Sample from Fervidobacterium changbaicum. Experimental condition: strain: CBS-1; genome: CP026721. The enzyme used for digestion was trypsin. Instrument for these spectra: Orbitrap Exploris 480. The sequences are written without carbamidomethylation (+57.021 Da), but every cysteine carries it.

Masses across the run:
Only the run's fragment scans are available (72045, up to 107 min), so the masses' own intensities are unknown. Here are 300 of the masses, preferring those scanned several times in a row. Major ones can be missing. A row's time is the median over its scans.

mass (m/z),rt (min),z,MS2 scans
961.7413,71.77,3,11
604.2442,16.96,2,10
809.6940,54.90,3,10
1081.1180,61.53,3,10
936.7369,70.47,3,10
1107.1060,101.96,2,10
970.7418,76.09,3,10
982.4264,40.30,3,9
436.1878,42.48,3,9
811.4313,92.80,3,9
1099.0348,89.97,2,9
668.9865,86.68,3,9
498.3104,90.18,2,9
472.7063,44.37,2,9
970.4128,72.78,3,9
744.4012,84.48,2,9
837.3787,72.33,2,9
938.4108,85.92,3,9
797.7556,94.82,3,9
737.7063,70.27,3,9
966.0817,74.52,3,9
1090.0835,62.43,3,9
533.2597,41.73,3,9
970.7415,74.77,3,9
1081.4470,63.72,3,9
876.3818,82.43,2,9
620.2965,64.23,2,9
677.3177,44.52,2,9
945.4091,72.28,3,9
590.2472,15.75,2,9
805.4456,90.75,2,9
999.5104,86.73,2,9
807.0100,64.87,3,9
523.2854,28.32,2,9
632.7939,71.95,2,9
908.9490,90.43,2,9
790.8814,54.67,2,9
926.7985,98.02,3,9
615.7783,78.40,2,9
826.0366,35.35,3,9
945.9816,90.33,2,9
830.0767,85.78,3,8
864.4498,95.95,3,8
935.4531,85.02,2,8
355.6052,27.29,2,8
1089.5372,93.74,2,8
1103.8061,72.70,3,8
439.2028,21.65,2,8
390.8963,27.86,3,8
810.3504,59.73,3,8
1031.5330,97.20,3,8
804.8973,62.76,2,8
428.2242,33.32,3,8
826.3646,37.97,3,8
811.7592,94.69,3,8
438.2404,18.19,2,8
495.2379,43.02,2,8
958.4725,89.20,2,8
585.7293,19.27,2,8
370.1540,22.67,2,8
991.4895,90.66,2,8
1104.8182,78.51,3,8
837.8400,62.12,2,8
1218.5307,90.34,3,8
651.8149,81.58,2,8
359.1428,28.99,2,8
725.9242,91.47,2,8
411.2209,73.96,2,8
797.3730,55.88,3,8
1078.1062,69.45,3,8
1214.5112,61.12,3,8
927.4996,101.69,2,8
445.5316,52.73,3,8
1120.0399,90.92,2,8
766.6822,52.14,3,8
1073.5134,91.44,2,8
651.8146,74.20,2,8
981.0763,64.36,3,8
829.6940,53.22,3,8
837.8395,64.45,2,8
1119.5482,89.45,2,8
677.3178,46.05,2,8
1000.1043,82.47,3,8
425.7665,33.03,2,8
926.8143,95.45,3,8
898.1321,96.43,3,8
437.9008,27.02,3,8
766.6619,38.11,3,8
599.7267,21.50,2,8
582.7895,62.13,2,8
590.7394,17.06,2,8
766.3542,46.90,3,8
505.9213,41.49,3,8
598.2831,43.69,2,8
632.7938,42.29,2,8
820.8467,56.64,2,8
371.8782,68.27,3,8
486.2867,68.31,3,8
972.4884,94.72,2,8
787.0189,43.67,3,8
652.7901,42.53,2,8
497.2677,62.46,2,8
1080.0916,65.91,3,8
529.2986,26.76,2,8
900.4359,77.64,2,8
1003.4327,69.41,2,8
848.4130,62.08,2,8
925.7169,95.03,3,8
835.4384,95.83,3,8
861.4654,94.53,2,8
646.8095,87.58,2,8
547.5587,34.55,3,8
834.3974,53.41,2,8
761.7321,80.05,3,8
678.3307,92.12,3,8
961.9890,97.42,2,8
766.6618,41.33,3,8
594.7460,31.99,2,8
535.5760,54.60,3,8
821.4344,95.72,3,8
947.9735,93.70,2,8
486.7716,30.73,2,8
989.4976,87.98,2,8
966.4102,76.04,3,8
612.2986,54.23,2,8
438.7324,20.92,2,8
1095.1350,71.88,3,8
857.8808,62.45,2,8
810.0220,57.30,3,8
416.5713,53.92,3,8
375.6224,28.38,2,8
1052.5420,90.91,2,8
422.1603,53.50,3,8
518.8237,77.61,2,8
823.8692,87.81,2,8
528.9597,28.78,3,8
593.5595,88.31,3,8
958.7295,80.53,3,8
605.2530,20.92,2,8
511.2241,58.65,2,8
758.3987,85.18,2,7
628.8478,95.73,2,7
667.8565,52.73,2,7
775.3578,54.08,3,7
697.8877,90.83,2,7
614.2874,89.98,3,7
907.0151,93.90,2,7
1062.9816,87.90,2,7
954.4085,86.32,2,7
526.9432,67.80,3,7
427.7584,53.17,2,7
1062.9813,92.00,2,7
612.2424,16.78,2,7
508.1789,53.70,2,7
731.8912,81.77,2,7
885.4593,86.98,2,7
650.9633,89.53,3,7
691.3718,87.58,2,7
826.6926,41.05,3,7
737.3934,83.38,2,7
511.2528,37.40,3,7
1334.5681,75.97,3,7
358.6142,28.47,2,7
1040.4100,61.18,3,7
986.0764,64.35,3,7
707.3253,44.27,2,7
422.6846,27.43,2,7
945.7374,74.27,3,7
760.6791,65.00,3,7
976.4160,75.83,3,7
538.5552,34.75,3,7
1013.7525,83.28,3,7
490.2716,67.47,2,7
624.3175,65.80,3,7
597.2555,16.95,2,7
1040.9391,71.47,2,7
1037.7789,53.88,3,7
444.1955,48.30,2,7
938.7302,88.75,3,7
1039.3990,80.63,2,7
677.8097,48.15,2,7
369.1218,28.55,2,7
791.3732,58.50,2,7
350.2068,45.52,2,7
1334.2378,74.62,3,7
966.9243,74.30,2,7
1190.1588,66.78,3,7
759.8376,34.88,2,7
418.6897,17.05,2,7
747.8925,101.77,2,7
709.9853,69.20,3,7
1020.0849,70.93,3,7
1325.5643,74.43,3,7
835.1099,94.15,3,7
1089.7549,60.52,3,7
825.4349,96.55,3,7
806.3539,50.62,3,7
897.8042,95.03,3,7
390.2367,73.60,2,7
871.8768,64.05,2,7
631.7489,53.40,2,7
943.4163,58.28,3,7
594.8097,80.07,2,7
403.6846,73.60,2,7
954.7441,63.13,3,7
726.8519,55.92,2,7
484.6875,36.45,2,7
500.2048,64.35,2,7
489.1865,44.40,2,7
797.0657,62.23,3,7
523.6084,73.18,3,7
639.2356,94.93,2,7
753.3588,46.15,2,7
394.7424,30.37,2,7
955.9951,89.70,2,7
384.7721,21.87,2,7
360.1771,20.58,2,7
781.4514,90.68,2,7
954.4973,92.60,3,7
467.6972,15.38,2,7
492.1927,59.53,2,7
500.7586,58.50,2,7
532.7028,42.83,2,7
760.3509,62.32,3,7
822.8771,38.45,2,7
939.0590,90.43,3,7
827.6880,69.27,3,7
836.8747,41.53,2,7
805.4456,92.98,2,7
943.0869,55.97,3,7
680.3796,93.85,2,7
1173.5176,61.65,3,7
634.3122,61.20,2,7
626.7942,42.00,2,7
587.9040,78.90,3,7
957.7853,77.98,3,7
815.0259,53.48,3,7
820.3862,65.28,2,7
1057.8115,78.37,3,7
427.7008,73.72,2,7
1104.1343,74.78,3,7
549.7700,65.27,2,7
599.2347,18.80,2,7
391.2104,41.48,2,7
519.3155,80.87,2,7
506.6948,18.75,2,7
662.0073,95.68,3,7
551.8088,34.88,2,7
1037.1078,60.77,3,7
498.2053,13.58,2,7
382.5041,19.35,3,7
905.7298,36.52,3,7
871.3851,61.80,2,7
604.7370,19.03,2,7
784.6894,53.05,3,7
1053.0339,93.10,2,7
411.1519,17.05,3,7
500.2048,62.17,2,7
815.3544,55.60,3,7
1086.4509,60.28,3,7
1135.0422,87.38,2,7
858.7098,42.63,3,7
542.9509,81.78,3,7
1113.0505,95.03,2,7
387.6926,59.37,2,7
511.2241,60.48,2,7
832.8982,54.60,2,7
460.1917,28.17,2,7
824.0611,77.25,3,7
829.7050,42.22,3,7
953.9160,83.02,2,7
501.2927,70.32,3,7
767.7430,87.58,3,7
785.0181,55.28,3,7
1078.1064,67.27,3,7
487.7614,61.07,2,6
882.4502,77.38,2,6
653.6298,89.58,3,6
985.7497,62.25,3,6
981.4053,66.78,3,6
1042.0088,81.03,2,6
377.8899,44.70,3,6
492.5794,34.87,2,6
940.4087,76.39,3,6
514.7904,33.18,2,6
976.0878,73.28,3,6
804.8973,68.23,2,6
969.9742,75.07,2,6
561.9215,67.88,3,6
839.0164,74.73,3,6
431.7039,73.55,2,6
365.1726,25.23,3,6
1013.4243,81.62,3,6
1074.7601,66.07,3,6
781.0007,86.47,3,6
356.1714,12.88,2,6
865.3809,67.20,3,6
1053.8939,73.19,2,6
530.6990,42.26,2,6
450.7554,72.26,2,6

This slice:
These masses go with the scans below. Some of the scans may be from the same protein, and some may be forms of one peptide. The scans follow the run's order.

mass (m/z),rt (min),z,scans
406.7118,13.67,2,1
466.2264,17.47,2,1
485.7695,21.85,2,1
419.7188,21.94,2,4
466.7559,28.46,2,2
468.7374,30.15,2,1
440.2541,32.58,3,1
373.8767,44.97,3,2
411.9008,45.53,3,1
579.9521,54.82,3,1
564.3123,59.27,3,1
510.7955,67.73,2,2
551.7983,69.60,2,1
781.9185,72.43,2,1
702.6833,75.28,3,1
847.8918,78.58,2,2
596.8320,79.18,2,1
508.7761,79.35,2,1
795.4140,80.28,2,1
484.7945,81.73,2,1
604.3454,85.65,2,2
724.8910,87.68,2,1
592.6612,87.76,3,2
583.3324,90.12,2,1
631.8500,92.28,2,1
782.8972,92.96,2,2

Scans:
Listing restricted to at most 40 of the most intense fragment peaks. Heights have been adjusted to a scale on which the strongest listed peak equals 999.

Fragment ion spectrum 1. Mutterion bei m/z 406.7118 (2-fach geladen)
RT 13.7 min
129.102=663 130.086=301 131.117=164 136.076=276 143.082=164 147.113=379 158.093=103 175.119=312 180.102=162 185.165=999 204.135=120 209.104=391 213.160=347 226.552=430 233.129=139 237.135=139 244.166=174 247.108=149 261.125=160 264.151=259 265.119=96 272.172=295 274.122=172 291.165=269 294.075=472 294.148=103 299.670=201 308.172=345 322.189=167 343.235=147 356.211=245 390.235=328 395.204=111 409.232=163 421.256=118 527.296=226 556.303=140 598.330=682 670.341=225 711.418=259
Ions assigned: b(2) (143.08); y(1)-NH3 (158.09); y(1) (175.12); y(2) (272.17); y(3) (409.23); y(4) (556.30); y(5) (670.34)
Hits:
  AANFHPR (90%)
Probably co-isolated: VLAHVSGK, charge 2, m/z 405.75; its peaks: y(1) (147.11); y(2) (204.14); b(2) (213.16); y(3) (291.17); y(4) (390.24); b(4) (421.26); y(5) (527.30); y(6) (598.33); y(7) (711.42)

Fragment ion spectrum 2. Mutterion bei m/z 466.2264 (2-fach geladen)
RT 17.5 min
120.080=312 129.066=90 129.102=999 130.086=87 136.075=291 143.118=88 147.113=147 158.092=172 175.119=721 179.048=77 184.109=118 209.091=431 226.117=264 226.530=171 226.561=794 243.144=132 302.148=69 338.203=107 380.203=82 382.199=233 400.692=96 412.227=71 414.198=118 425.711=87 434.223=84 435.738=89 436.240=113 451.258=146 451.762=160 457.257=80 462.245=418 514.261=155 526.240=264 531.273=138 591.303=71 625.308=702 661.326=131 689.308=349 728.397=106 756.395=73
Ions assigned: imm F (120.08); imm Y (136.08); y(1)-NH3 (158.09); y(1) (175.12); b(2)-NH3 (226.12); b(2) (243.14); y(6)-NH3++ (400.69); y(4)-CH4SO (462.25); y(4) (526.24); y(5)-CH4SO (625.31); y(5) (689.31)
Hits:
  NKYFGM(ox)R (50%)

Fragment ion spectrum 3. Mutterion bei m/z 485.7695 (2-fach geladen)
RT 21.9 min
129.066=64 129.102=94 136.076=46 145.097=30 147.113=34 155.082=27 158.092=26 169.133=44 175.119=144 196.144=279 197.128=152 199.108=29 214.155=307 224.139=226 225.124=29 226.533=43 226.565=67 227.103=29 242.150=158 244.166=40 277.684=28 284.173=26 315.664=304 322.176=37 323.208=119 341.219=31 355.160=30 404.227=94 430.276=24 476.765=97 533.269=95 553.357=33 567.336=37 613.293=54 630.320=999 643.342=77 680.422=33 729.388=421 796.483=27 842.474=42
Ions assigned: y(1)-NH3 (158.09); int. VP-CO (169.13); y(1) (175.12); int. VP (197.13); int. PE-CO (199.11); a(2) (214.16); b(2)-H2O (224.14); b(2)-NH3 (225.12); int. PE (227.10); b(2) (242.15); y(5)++ (315.66); b(3)-H2O (323.21); b(3) (341.22); int. PEQ (355.16); y(3) (404.23); parent-H2O++ (476.77); y(4) (533.27); y(5)-NH3 (613.29); y(5) (630.32); y(6) (729.39); y(7) (842.47)
Hits:
  QIVPEQTR (99%)

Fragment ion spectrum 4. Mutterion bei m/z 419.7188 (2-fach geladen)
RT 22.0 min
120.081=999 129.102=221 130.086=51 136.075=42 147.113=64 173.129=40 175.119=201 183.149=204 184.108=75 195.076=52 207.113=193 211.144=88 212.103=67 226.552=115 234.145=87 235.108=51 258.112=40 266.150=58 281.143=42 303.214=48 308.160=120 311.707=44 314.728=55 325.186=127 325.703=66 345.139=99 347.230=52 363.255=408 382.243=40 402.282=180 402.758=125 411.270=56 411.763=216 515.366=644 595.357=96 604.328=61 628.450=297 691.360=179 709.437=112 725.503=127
Ions assigned: imm F (120.08); y(1)-H2O (129.10); y(1)-NH3 (130.09); y(1) (147.11); a(2) (207.11); y(2) (234.15); b(2) (235.11); int. SEQ (345.14); y(3) (347.23); y(5) (604.33); y(6) (691.36)
Hits:
  FSEQISK (98%)

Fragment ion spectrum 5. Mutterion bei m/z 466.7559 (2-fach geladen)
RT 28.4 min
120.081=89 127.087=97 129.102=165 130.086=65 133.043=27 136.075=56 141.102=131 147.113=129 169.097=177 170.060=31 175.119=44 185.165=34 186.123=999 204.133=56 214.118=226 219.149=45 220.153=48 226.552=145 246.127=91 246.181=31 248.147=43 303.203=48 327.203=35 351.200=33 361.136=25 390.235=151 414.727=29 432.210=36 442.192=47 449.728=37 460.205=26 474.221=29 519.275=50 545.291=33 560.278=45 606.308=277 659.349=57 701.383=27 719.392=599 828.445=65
Ions assigned: y(1)-H2O (129.10); y(1)-NH3 (130.09); y(1) (147.11); a(2) (186.12); b(2) (214.12); y(2) (246.18); y(3) (303.20); b(3) (327.20); int. SESG (361.14); y(4) (390.24); y(5) (519.28); y(6) (606.31); y(7)-H2O (701.38); y(7) (719.39)
Hits:
  NVLSESGVK (99%)

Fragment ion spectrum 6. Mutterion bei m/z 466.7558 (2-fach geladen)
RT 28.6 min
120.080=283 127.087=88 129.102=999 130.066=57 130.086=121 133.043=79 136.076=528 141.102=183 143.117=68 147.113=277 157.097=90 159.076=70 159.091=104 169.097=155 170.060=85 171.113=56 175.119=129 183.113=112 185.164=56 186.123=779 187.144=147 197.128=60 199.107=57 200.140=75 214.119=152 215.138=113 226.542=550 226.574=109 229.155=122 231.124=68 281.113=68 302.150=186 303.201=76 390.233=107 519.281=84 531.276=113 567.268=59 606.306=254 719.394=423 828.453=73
The same precursor as scan 5 and at about the same time. Shared peaks include that scan's b(2), y(1), y(3), y(4), y(5), y(6) and y(7).
Ions assigned: y(1)-H2O (129.10); y(1)-NH3 (130.09); y(1) (147.11); a(2) (186.12); b(2) (214.12); y(2)-NH3 (229.16); y(3) (303.20); y(4) (390.23); y(5) (519.28); y(6) (606.31); y(7) (719.39)
Hits:
  NVLSESGVK (99%)

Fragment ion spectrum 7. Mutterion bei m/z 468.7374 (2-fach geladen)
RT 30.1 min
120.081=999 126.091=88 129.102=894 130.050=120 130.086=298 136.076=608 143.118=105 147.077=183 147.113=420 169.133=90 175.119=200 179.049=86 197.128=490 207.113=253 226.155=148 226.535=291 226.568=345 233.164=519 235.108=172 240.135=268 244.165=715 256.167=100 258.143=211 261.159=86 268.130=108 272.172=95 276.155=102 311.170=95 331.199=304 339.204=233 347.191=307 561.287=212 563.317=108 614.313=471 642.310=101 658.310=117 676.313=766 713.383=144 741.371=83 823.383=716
Ions assigned: imm F (120.08); y(1)-H2O (129.10); y(1)-NH3 (130.09); y(1) (147.11); y(2)-H2O (226.16); a(2) (233.16); y(2) (244.17); b(2) (261.16); y(3) (331.20); y(5) (561.29); y(6) (676.31); y(7) (823.38)
Hits:
  IFDTESPK (99%)

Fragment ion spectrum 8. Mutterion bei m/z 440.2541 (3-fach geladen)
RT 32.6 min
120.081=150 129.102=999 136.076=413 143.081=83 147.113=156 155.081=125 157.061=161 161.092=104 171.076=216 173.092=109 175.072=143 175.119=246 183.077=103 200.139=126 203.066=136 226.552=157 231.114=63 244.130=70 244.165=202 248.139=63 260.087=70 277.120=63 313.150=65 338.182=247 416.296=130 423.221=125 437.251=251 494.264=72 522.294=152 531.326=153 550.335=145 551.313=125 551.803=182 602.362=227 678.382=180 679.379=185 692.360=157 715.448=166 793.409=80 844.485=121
Ions assigned: imm F (120.08); y(1) (175.12); b(2) (200.14); y(3) (416.30); y(4) (531.33); y(9)-H2O++ (551.31); y(9)-NH3++ (551.80); y(5) (602.36); y(6) (715.45); y(7) (844.49)
Hits:
  AKQFELADKIR (99%)
Probably co-isolated: SDGVVFEK, charge 2, m/z 440.72; its peaks: y(1) (147.11); b(2) (203.07); b(3) (260.09); y(3) (423.22); y(4) (522.29); y(6) (678.38); y(7) (793.41)

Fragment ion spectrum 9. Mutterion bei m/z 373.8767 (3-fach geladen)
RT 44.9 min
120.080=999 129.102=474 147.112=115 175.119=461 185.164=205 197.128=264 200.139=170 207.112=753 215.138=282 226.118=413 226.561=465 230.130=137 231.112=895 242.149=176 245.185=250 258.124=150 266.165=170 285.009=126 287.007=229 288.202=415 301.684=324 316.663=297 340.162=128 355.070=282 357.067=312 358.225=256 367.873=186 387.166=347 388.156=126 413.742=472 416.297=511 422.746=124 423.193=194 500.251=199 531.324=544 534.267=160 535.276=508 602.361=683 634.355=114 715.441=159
Against scan 8, the neutral mass is about 199.13 Da lighter. Shared peaks include that scan's y(1), y(3), y(4), y(5) and y(6).
Ions assigned: imm F (120.08); y(1) (175.12); y(3)-NH3++ (200.14); b(2)-H2O (258.12); y(4)++ (266.17); y(2) (288.20); y(5)++ (301.68); y(6)++ (358.23); parent-H2O+++ (367.87); b(3)-H2O (387.17); y(7)-H2O++ (413.74); y(3) (416.30); y(7)++ (422.75); b(4)-H2O (500.25); y(4) (531.32); y(5) (602.36); y(6) (715.44)
Hits:
  QFELADKIR (99%)

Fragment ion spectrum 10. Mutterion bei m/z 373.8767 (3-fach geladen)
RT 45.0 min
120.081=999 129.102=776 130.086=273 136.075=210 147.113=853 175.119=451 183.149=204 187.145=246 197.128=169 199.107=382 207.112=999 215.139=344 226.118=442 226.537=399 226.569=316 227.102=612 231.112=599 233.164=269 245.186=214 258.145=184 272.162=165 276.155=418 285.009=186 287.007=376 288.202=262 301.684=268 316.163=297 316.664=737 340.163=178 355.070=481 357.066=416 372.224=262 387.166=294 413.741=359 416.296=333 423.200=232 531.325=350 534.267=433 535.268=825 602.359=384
The same precursor as scan 9 and at about the same time. The peaks in common include that scan's y(1), y(2), y(3), y(4), y(5) and y(5)++.
Ions assigned: imm F (120.08); y(1) (175.12); y(2) (288.20); y(5)++ (301.68); b(3)-H2O (387.17); y(7)-H2O++ (413.74); y(3) (416.30); y(4) (531.33); y(5) (602.36)
Hits:
  QFELADKIR (99%)

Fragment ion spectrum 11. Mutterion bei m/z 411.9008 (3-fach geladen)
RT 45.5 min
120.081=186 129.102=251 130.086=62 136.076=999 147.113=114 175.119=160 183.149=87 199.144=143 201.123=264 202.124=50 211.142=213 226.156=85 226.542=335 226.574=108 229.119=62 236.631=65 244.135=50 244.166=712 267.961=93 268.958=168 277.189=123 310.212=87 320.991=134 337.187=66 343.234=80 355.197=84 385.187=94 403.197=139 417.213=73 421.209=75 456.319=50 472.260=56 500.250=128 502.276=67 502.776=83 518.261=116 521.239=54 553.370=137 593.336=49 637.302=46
Ions assigned: y(1)-H2O (129.10); y(1)-NH3 (130.09); imm Y (136.08); y(1) (147.11); int. PL-CO (183.15); int. PL (211.14); y(2)-H2O (226.16); y(2) (244.17); y(5)++ (277.19); int. PLV (310.21); y(3) (343.23); b(3)-H2O (403.20); b(3) (421.21); y(4) (456.32); b(4)-H2O (500.25); b(4) (518.26); int. YPYP (521.24); y(5) (553.37)
Hits:
  EKYPYPLVPK (99%)

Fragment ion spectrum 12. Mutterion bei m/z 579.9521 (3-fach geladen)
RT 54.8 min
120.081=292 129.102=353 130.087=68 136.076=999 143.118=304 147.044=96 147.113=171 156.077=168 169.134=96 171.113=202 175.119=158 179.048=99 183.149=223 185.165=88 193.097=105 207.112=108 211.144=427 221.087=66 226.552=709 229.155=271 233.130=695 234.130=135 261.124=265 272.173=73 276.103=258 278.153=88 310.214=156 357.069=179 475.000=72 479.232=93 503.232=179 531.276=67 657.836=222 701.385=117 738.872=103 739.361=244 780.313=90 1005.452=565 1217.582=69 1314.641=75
Ions assigned: y(1)-H2O (129.10); y(1)-NH3 (130.09); imm Y (136.08); y(1) (147.11); int. PL-CO (183.15); int. PL (211.14); a(2) (233.13); b(2) (261.12); y(2) (278.15); int. PLV (310.21); y(8)++ (503.23); y(11)++ (657.84); y(12)++ (739.36); y(6) (780.31); y(8) (1005.45); y(11) (1314.64)
Hits:
  YPYPLVPKEDEEMK (90%)

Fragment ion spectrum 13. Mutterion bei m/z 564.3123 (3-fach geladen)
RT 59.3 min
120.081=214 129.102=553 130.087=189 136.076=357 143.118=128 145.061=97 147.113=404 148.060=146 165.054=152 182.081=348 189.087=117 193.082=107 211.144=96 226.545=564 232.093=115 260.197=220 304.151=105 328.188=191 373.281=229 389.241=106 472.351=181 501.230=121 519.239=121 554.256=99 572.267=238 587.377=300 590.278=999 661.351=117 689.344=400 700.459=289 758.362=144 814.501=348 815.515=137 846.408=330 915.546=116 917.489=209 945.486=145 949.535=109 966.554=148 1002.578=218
Ions assigned: y(1)-H2O (129.10); y(1)-NH3 (130.09); y(1) (147.11); int. ST (189.09); y(2) (260.20); int. LDV (328.19); y(3) (373.28); y(4) (472.35); b(5)-H2O (501.23); b(5) (519.24); b(6)-H2O (572.27); y(5) (587.38); b(6) (590.28); a(7) (661.35); b(7) (689.34); y(6) (700.46); b(8)-H2O (758.36); y(7) (814.50); y(8) (915.55); y(9) (1002.58)
Hits:
  KSESSAVSTNLDVLIK (99%)

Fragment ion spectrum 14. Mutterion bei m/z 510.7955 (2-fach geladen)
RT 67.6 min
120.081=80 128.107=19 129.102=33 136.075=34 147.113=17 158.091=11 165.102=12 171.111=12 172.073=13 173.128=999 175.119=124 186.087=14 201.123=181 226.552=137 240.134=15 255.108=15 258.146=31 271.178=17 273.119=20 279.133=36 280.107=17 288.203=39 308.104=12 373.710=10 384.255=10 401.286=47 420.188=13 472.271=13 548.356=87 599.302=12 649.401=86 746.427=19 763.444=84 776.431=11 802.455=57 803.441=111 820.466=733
Ions assigned: imm F (120.08); y(1)-NH3 (158.09); int. LG (171.11); int. GN (172.07); a(2) (173.13); y(1) (175.12); b(2) (201.12); b(3)-H2O (240.13); int. GNT-H2O (255.11); b(3) (258.15); y(2)-NH3 (271.18); int. GNT (273.12); y(2) (288.20); y(6)-NH3++ (373.71); y(3)-NH3 (384.26); y(3) (401.29); int. GNTF (420.19); y(4) (548.36); y(5) (649.40); y(6)-NH3 (746.43); y(6) (763.44); y(7)-H2O (802.46); y(7)-NH3 (803.44); y(7) (820.47)
Hits:
  SLGNTFLLR (99%)

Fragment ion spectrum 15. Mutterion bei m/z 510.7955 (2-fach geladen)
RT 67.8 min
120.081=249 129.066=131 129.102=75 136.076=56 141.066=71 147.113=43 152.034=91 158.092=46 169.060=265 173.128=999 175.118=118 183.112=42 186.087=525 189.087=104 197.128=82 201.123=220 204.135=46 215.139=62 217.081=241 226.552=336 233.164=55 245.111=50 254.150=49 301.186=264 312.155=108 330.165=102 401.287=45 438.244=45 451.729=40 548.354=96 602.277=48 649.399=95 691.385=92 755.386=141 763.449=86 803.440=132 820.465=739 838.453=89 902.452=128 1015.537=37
The same precursor as scan 14 and at about the same time. The peaks in common include scan 14's b(2), y(1), y(3), y(4), y(5), y(6) and y(7).
Ions assigned: imm F (120.08); y(1)-NH3 (158.09); a(2) (173.13); y(1) (175.12); b(2)-H2O (183.11); b(2) (201.12); y(3) (401.29); y(4) (548.35); y(5) (649.40); y(6) (763.45); y(7)-NH3 (803.44); y(7) (820.47)
Hits:
  SLGNTFLLR (99%)
Probably co-isolated: GQISELFGM(ox)IHPGK, charge 3, m/z 510.60; its peaks: y(1) (147.11); b(2) (186.09); y(2) (204.14); y(3) (301.19); y(4) (438.24); y(7) (755.39); y(8) (902.45); y(9) (1015.54)

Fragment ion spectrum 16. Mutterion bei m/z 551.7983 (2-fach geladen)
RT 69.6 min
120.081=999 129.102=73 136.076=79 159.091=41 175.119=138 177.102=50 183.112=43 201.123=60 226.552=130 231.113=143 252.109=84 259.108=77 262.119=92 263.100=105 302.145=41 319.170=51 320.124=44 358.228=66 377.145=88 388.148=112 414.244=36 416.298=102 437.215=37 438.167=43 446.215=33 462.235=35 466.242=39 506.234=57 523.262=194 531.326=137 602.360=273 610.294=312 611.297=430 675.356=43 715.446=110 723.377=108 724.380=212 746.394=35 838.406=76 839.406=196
Against scan 9, the neutral mass is about 17.03 Da lighter. Shared peaks include that scan's y(1), y(3), y(4), y(5), y(6) and y(6)++.
Ions assigned: imm F (120.08); y(1) (175.12); a(2) (231.11); b(2) (259.11); y(6)++ (358.23); b(3) (388.15); y(3) (416.30); y(4) (531.33); y(5) (602.36); y(6) (715.45)
Hits:
  (pyro)-QFELADKIR (99%)

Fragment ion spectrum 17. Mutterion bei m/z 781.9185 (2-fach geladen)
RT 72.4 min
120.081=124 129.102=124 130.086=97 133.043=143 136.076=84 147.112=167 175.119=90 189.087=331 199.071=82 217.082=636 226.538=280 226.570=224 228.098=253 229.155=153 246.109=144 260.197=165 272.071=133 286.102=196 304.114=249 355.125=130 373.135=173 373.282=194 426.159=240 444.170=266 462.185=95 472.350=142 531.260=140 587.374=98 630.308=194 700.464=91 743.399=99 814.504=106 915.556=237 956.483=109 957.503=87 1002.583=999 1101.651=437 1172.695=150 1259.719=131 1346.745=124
Relative to scan 13, this peptide measures about 128.09 Da lighter. Recurring here: that scan's y(2), y(3), y(4), y(5), y(6), y(7), y(8) and y(9). Moved by the same mass: scan 13's b(6) to 462.19 (b(5) here).
Ions assigned: y(1)-H2O (129.10); y(1)-NH3 (130.09); y(1) (147.11); a(2) (189.09); b(2)-H2O (199.07); b(2) (217.08); int. SSA-H2O (228.10); int. SSA (246.11); y(2) (260.20); b(3)-H2O (286.10); b(3) (304.11); b(4)-H2O (373.14); y(3) (373.28); b(5)-H2O (444.17); b(5) (462.19); y(4) (472.35); y(5) (587.37); y(6) (700.46); y(7) (814.50); y(8) (915.56); y(9) (1002.58); y(10) (1101.65); y(11) (1172.70); y(12) (1259.72); y(13) (1346.75)
Hits:
  SESSAVSTNLDVLIK (99%)

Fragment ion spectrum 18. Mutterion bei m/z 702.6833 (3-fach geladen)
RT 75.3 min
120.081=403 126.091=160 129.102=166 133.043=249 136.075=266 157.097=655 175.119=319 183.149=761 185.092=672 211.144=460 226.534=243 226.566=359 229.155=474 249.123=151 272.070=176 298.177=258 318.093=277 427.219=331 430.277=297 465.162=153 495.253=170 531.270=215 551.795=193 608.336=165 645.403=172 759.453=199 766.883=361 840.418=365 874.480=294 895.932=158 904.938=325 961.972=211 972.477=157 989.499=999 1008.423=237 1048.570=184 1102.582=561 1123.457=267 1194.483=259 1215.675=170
Ions assigned: imm F (120.08); a(2) (157.10); y(1) (175.12); int. PI-CO (183.15); b(2) (185.09); int. PI (211.14); b(3) (298.18); int. SDD (318.09); b(4) (427.22); y(4) (430.28); int. FSDD (465.16); y(9)++ (495.25); y(10)++ (551.80); y(11)++ (608.34); y(6) (645.40); y(7) (759.45); y(14)++ (766.88); y(15)++ (840.42); y(8) (874.48); y(16)-H2O++ (895.93); y(16)++ (904.94); y(9)-NH3 (972.48); y(9) (989.50); y(10) (1102.58); y(11) (1215.68)
Hits:
  SPIEFSDDLLDDNSKAALR (99%)

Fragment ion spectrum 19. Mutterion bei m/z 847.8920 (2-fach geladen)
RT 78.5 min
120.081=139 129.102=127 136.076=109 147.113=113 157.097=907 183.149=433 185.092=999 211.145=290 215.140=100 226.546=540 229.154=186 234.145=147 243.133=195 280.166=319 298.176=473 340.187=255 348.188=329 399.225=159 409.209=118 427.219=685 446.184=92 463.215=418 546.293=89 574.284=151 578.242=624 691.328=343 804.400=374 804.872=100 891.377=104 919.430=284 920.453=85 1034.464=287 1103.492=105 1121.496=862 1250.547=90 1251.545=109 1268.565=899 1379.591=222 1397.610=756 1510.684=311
Against scan 18, the neutral mass is about 411.26 Da lighter. Shared peaks include scan 18's b(2), b(3) and b(4). Moved by the same mass: scan 18's y(6) to 234.15 (y(2) here), y(7) to 348.19 (y(3) here), y(8) to 463.22 (y(4) here), y(9) to 578.24 (y(5) here), y(10) to 691.33 (y(6) here).
Ions assigned: imm F (120.08); y(1)-H2O (129.10); y(1) (147.11); a(2) (157.10); int. PI-CO (183.15); b(2) (185.09); int. PI (211.15); int. IE-CO (215.14); y(2) (234.15); int. IE (243.13); b(3)-H2O (280.17); b(3) (298.18); int. PIE (340.19); y(3) (348.19); a(4) (399.23); b(4)-H2O (409.21); b(4) (427.22); y(4)-NH3 (446.18); y(4) (463.22); a(5) (546.29); b(5) (574.28); y(5) (578.24); y(6) (691.33); b(8) (891.38); y(8) (919.43); y(9) (1034.46); y(10)-H2O (1103.49); y(10) (1121.50); y(11)-H2O (1250.55); y(11)-NH3 (1251.55); y(11) (1268.57); y(12)-H2O (1379.59); y(12) (1397.61); y(13) (1510.68)
Hits:
  SPIEFSDDLLDDNSK (99%)

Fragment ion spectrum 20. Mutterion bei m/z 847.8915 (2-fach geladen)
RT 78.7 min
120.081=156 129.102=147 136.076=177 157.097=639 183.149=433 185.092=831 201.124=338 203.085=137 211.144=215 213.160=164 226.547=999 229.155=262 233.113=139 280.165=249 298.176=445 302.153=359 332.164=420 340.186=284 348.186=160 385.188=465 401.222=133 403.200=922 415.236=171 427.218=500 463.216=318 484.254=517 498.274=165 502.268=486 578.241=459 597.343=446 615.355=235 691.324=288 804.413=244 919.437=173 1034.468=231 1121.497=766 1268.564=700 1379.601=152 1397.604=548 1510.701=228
Same precursor as scan 19 and at about the same time. The peaks in common include scan 19's y(5), y(6), y(8), y(9), y(10), y(11), y(12) and y(13).
Ions assigned: imm F (120.08); y(1)-H2O (129.10); a(2) (157.10); int. PI-CO (183.15); b(2) (185.09); int. PI (211.14); b(3)-H2O (280.17); b(3) (298.18); int. PIE (340.19); y(3) (348.19); b(4) (427.22); y(4) (463.22); y(5) (578.24); y(6) (691.32); y(7) (804.41); y(8) (919.44); y(9) (1034.47); y(10) (1121.50); y(11) (1268.56); y(12)-H2O (1379.60); y(12) (1397.60); y(13) (1510.70)
Hits:
  SPIEFSDDLLDDNSK (99%)

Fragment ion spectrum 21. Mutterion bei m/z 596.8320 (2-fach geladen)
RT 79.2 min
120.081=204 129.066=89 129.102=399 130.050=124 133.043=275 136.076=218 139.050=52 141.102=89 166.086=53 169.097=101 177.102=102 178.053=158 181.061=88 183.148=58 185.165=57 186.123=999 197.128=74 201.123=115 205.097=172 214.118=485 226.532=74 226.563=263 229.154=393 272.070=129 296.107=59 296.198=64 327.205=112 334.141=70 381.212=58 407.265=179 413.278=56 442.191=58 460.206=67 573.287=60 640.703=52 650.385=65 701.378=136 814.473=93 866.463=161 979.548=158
Compared with scan 5, this peptide measures about 260.15 Da heavier. Recurring here: scan 5's b(2) and b(3). Moved by the same mass: scan 5's y(1) to 407.27 (y(3) here), y(4) to 650.39 (y(6) here), y(6) to 866.46 (y(8) here), y(7) to 979.55 (y(9) here).
Ions assigned: imm F (120.08); y(1) (166.09); a(2) (186.12); b(2) (214.12); b(3) (327.21); y(7)-H2O++ (381.21); y(3) (407.27); y(6) (650.39); y(8) (866.46); y(9) (979.55)
Hits:
  NVLSESGVKLF (99%)

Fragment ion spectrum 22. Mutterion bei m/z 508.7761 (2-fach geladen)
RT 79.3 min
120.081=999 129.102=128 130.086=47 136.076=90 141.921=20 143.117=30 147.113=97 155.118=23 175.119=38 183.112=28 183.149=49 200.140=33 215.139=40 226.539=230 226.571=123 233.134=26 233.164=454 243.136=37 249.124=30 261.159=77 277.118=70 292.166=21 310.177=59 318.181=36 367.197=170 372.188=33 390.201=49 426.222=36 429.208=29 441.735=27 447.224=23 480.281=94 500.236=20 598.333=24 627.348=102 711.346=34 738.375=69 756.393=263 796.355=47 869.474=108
Ions assigned: imm F (120.08); y(1)-H2O (129.10); y(1)-NH3 (130.09); imm Y (136.08); y(1) (147.11); a(2) (233.16); int. EF-CO (249.12); b(2) (261.16); int. EF (277.12); y(2)-H2O (292.17); y(2) (310.18); int. FIG (318.18); y(3) (367.20); b(3)-H2O (372.19); b(3) (390.20); int. EFIG (447.22); y(4) (480.28); y(5) (627.35); y(6)-H2O (738.38); y(6) (756.39); y(7) (869.47)
Hits:
  FLEFIGYK (99%)

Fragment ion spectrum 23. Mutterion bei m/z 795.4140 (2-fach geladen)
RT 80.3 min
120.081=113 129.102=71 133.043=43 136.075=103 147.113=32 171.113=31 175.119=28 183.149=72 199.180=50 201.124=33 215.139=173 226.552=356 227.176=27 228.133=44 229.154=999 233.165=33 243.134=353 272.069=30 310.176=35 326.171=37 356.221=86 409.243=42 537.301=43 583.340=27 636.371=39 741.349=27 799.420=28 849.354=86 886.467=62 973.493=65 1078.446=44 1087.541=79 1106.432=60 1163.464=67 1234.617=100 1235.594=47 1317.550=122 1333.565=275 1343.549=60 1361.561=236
Ions assigned: imm F (120.08); y(1)-H2O (129.10); imm Y (136.08); y(1) (147.11); a(2) (215.14); b(2) (243.13); y(2) (310.18); b(3) (356.22); y(3) (409.24); y(4) (537.30); y(5) (636.37); y(7) (886.47); y(8) (973.49); y(9) (1087.54); y(10) (1234.62)
Hits:
  IELFNSSYVQVYK (99%)

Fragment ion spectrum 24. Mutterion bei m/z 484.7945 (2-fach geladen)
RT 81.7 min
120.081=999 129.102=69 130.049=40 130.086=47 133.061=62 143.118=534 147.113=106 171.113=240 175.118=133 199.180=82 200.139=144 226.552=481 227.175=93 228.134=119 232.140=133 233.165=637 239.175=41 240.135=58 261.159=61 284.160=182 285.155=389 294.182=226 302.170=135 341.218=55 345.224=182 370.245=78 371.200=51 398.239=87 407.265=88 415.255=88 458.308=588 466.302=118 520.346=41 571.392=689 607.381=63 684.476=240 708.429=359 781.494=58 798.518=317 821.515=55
Ions assigned: imm F (120.08); y(1)-H2O (129.10); y(1)-NH3 (130.09); y(1) (147.11); a(2) (233.17); b(2) (261.16); int. ITS-H2O (284.16); y(2) (294.18); int. ITS (302.17); y(3) (407.27); int. ITSI (415.26); y(4) (520.35); y(5) (607.38); y(6) (708.43); y(7) (821.52)
Hits:
  FITSIIFK (99%)
Probably co-isolated: GLNLILIGR, charge 2, m/z 484.82; its peaks: b(2) (171.11); y(1) (175.12); y(2) (232.14); b(3) (285.16); y(3) (345.22); b(4) (398.24); y(4) (458.31); y(5) (571.39); y(6) (684.48); y(7) (798.52)

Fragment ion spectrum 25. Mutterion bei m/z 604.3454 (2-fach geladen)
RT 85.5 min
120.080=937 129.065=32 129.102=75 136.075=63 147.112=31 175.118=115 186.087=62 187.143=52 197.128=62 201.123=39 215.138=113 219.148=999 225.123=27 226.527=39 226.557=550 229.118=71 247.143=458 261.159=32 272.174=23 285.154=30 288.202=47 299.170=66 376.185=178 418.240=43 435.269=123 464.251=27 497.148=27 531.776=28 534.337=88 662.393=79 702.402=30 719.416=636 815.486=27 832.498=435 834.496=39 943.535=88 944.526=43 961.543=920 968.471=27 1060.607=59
Ions assigned: imm F (120.08); y(1) (175.12); int. GQ (186.09); int. VE-CO (201.12); a(2) (219.15); int. VE (229.12); b(2) (247.14); int. FL (261.16); int. GQV (285.15); y(2) (288.20); int. IGQ (299.17); b(3) (376.19); y(3)-NH3 (418.24); y(3) (435.27); y(4) (534.34); y(5) (662.39); y(6) (719.42); y(7) (832.50); y(8)-H2O (943.54); y(8) (961.54); y(9) (1060.61)
Hits:
  FVEIGQVFLR (99%)

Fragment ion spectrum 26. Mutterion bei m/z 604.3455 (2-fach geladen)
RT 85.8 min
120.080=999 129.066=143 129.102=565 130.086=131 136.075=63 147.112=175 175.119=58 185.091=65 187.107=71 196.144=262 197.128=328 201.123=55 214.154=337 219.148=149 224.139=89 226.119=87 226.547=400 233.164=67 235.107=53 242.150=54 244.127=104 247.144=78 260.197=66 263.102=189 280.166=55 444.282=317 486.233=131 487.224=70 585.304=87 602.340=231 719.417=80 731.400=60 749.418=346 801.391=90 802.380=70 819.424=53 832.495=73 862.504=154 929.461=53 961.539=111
Same precursor as scan 25 and at about the same time. The peaks in common include scan 25's b(2), y(1), y(6), y(7) and y(8).
Ions assigned: imm F (120.08); y(1) (175.12); a(2) (219.15); b(2) (247.14); y(6) (719.42); y(7) (832.50); y(8) (961.54)
Hits:
  FVEIGQVFLR (90%)

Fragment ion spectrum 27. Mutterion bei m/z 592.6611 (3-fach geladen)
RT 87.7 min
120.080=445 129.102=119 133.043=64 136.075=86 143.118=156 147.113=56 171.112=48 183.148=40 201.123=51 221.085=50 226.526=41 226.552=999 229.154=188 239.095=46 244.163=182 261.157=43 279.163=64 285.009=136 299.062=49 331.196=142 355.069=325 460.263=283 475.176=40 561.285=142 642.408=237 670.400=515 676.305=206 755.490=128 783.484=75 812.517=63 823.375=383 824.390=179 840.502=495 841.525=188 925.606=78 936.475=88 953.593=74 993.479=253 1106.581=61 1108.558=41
Against scan 7, this peptide measures about 839.50 Da heavier. Shared peaks include that scan's y(1), y(2), y(3), y(5), y(6) and y(7).
Ions assigned: b(2)-NH3++ (120.08); y(1)-H2O (129.10); int. LG-CO (143.12); y(1) (147.11); int. LG (171.11); y(2) (244.16); int. IF (261.16); b(5)++ (279.16); y(3) (331.20); b(4) (460.26); y(5) (561.29); a(6) (642.41); b(6) (670.40); y(6) (676.31); a(7) (755.49); b(7) (783.48); y(7) (823.38); b(8) (840.50); y(8) (936.48); b(9) (953.59); y(9) (993.48); y(10) (1106.58)
Hits:
  RVFGPILGIFDTESPK (99%)

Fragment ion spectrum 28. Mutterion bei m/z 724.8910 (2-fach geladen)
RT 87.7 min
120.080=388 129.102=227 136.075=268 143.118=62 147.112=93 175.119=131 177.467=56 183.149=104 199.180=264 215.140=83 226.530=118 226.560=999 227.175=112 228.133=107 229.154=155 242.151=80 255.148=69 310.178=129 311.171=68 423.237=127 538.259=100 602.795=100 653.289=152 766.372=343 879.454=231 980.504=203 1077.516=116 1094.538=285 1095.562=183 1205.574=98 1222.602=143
Ions assigned: imm F (120.08); y(1) (175.12); a(2) (199.18); int. TL (215.14); b(2) (227.18); int. LQ (242.15); y(3) (423.24); y(4) (538.26); y(10)-H2O++ (602.80); y(5) (653.29); y(6) (766.37); y(7) (879.45); y(8) (980.50); y(9)-NH3 (1077.52); y(9) (1094.54); y(10)-NH3 (1205.57); y(10) (1222.60)
Hits:
  LLQNTLLDDFTR (99%)

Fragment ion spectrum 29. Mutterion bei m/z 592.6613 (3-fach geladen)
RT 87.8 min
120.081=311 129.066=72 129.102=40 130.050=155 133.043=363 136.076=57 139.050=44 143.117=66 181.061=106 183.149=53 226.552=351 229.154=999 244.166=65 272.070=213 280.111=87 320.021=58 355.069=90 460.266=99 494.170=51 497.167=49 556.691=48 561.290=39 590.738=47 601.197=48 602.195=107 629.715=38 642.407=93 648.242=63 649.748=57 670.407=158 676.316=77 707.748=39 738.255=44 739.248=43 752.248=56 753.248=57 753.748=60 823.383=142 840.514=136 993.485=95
The same precursor as scan 27 and at about the same time. Shared peaks include scan 27's b(4), b(6), b(8), y(2), y(5), y(6), y(7) and y(9).
Ions assigned: b(2)-NH3++ (120.08); y(1)-H2O (129.10); y(2) (244.17); b(4) (460.27); y(5) (561.29); a(6) (642.41); b(6) (670.41); y(6) (676.32); y(7) (823.38); b(8) (840.51); y(9) (993.49)
Hits:
  RVFGPILGIFDTESPK (99%)

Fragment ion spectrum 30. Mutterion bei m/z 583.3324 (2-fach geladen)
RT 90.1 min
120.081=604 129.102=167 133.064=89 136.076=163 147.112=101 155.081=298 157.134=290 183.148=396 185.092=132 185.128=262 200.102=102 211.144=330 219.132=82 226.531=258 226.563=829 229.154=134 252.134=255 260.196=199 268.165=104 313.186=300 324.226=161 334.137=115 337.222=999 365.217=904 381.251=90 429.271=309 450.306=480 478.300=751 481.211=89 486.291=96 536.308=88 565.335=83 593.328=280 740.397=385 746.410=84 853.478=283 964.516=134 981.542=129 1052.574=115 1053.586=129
Ions assigned: imm F (120.08); y(1)-H2O (129.10); y(1) (147.11); a(2) (157.13); b(2) (185.13); y(2) (260.20); b(3) (313.19); int. GFE (334.14); y(4) (536.31); y(5) (593.33); y(6) (740.40); y(7) (853.48); y(8)-NH3 (964.52); y(8) (981.54); y(9) (1052.57); y(9) 13C (1053.59)
Hits:
  IAQLFGFELK (99%)

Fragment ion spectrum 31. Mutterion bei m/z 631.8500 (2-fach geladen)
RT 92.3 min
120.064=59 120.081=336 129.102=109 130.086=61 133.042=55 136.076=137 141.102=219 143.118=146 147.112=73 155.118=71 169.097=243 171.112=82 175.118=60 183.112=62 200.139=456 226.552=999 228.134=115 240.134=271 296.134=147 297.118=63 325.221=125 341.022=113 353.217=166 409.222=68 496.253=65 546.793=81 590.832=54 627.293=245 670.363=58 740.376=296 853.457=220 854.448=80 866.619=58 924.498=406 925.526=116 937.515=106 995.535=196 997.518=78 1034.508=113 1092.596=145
Ions assigned: imm F (120.08); a(2) (143.12); b(2) (171.11); y(1) (175.12); int. PAA (240.13); int. LPAA (353.22); y(3) (409.22); y(4) (496.25); y(10)++ (546.79); y(5) (627.29); y(6) (740.38); y(7) (853.46); y(8) (924.50); y(9) (995.54); y(10) (1092.60)
Hits:
  GLPAALIMSSFR (99%)

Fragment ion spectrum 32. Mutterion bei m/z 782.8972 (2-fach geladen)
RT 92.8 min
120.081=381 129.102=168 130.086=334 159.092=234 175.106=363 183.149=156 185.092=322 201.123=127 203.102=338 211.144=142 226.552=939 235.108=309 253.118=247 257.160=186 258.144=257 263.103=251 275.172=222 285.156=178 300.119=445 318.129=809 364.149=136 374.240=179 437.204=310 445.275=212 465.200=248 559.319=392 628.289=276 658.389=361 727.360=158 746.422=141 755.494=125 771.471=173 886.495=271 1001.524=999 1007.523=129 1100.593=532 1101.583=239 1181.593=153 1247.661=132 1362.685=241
Ions assigned: imm F (120.08); y(1)-H2O (129.10); y(1)-NH3 (130.09); a(2) (175.11); b(2)-H2O (185.09); b(2) (203.10); int. DF-CO (235.11); y(2)-H2O (257.16); y(2)-NH3 (258.14); int. DF (263.10); y(2) (275.17); int. VNA (285.16); b(3)-H2O (300.12); b(3) (318.13); int. TDF (364.15); y(3) (374.24); a(4) (437.20); y(4) (445.28); b(4) (465.20); y(5) (559.32); y(6) (658.39); y(7) (771.47); y(8) (886.50); y(9) (1001.52); y(10) (1100.59); y(11) (1247.66); y(12) (1362.69)
Hits:
  TTDFVDDIVNAVQK (99%)

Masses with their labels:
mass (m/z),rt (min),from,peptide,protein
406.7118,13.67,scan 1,AANFHPR,cysS
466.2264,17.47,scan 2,NKYFGM(ox)R (uncertain),"MFS transporter (A0ABX5QUU6), if the peptide is right"
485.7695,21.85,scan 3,QIVPEQTR,MFS transporter (A0ABX5QUU6)
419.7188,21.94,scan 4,FSEQISK,Uncharacterized protein (A0ABX5QQX8)
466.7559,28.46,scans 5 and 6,NVLSESGVK,cysS
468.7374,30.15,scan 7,IFDTESPK,cysS
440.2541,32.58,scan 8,AKQFELADKIR,cysS
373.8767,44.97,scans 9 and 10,QFELADKIR,cysS
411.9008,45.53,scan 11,EKYPYPLVPK,cysS
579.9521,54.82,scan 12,YPYPLVPKEDEEMK,cysS
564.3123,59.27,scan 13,KSESSAVSTNLDVLIK,cysS
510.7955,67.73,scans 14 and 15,SLGNTFLLR,cysS
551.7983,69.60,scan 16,(pyro)-QFELADKIR,cysS
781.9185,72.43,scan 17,SESSAVSTNLDVLIK,cysS
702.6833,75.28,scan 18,SPIEFSDDLLDDNSKAALR,cysS
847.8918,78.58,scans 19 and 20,SPIEFSDDLLDDNSK,cysS
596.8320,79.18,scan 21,NVLSESGVKLF,cysS
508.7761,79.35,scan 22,FLEFIGYK,cysS
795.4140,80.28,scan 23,IELFNSSYVQVYK,Uncharacterized protein (A0ABX5QQX8)
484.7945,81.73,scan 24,FITSIIFK,Stage II sporulation protein E (A0AAE5X9L8)
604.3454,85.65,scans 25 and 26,FVEIGQVFLR,MFS transporter (A0ABX5QUU6)
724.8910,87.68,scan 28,LLQNTLLDDFTR,Uncharacterized protein (A0ABX5QQX8)
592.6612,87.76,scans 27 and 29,RVFGPILGIFDTESPK,cysS
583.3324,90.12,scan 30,IAQLFGFELK,Stage II sporulation protein E (A0AAE5X9L8)
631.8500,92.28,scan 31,GLPAALIMSSFR,Stage II sporulation protein E (A0AAE5X9L8)
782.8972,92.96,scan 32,TTDFVDDIVNAVQK,cysS

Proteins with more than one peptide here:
- Scans 1, 5, 6, 7, 8, 9, 10, 11, 12, 13, 14, 15, 16, 17, 18, 19, 20, 21, 22, 27, 29 and 32: 16 peptides of Cysteine--tRNA ligase (cysS, A0ABX5QPI2). These scans cover residues 55-62, 109-129, 272-280, 302-320, 330-345, 396-427 and 439-460 of its 479 residues.
- Scans 3, 25 and 26: 2 peptides of MFS transporter (CBS1_09115, A0ABX5QUU6). These scans cover residues 120-127 and 403-412 of its 416 residues. Scan 2 may belong here too.
- Scans 4, 23 and 28: 3 peptides of Uncharacterized protein (CBS1_03240, A0ABX5QQX8). These scans cover residues 113-125, 137-143 and 160-171 of its 200 residues.
- Scans 24, 30 and 31: 3 peptides of Stage II sporulation protein E (CBS1_01105, A0AAE5X9L8). These scans cover residues 24-33, 292-303 and 336-343 of its 466 residues.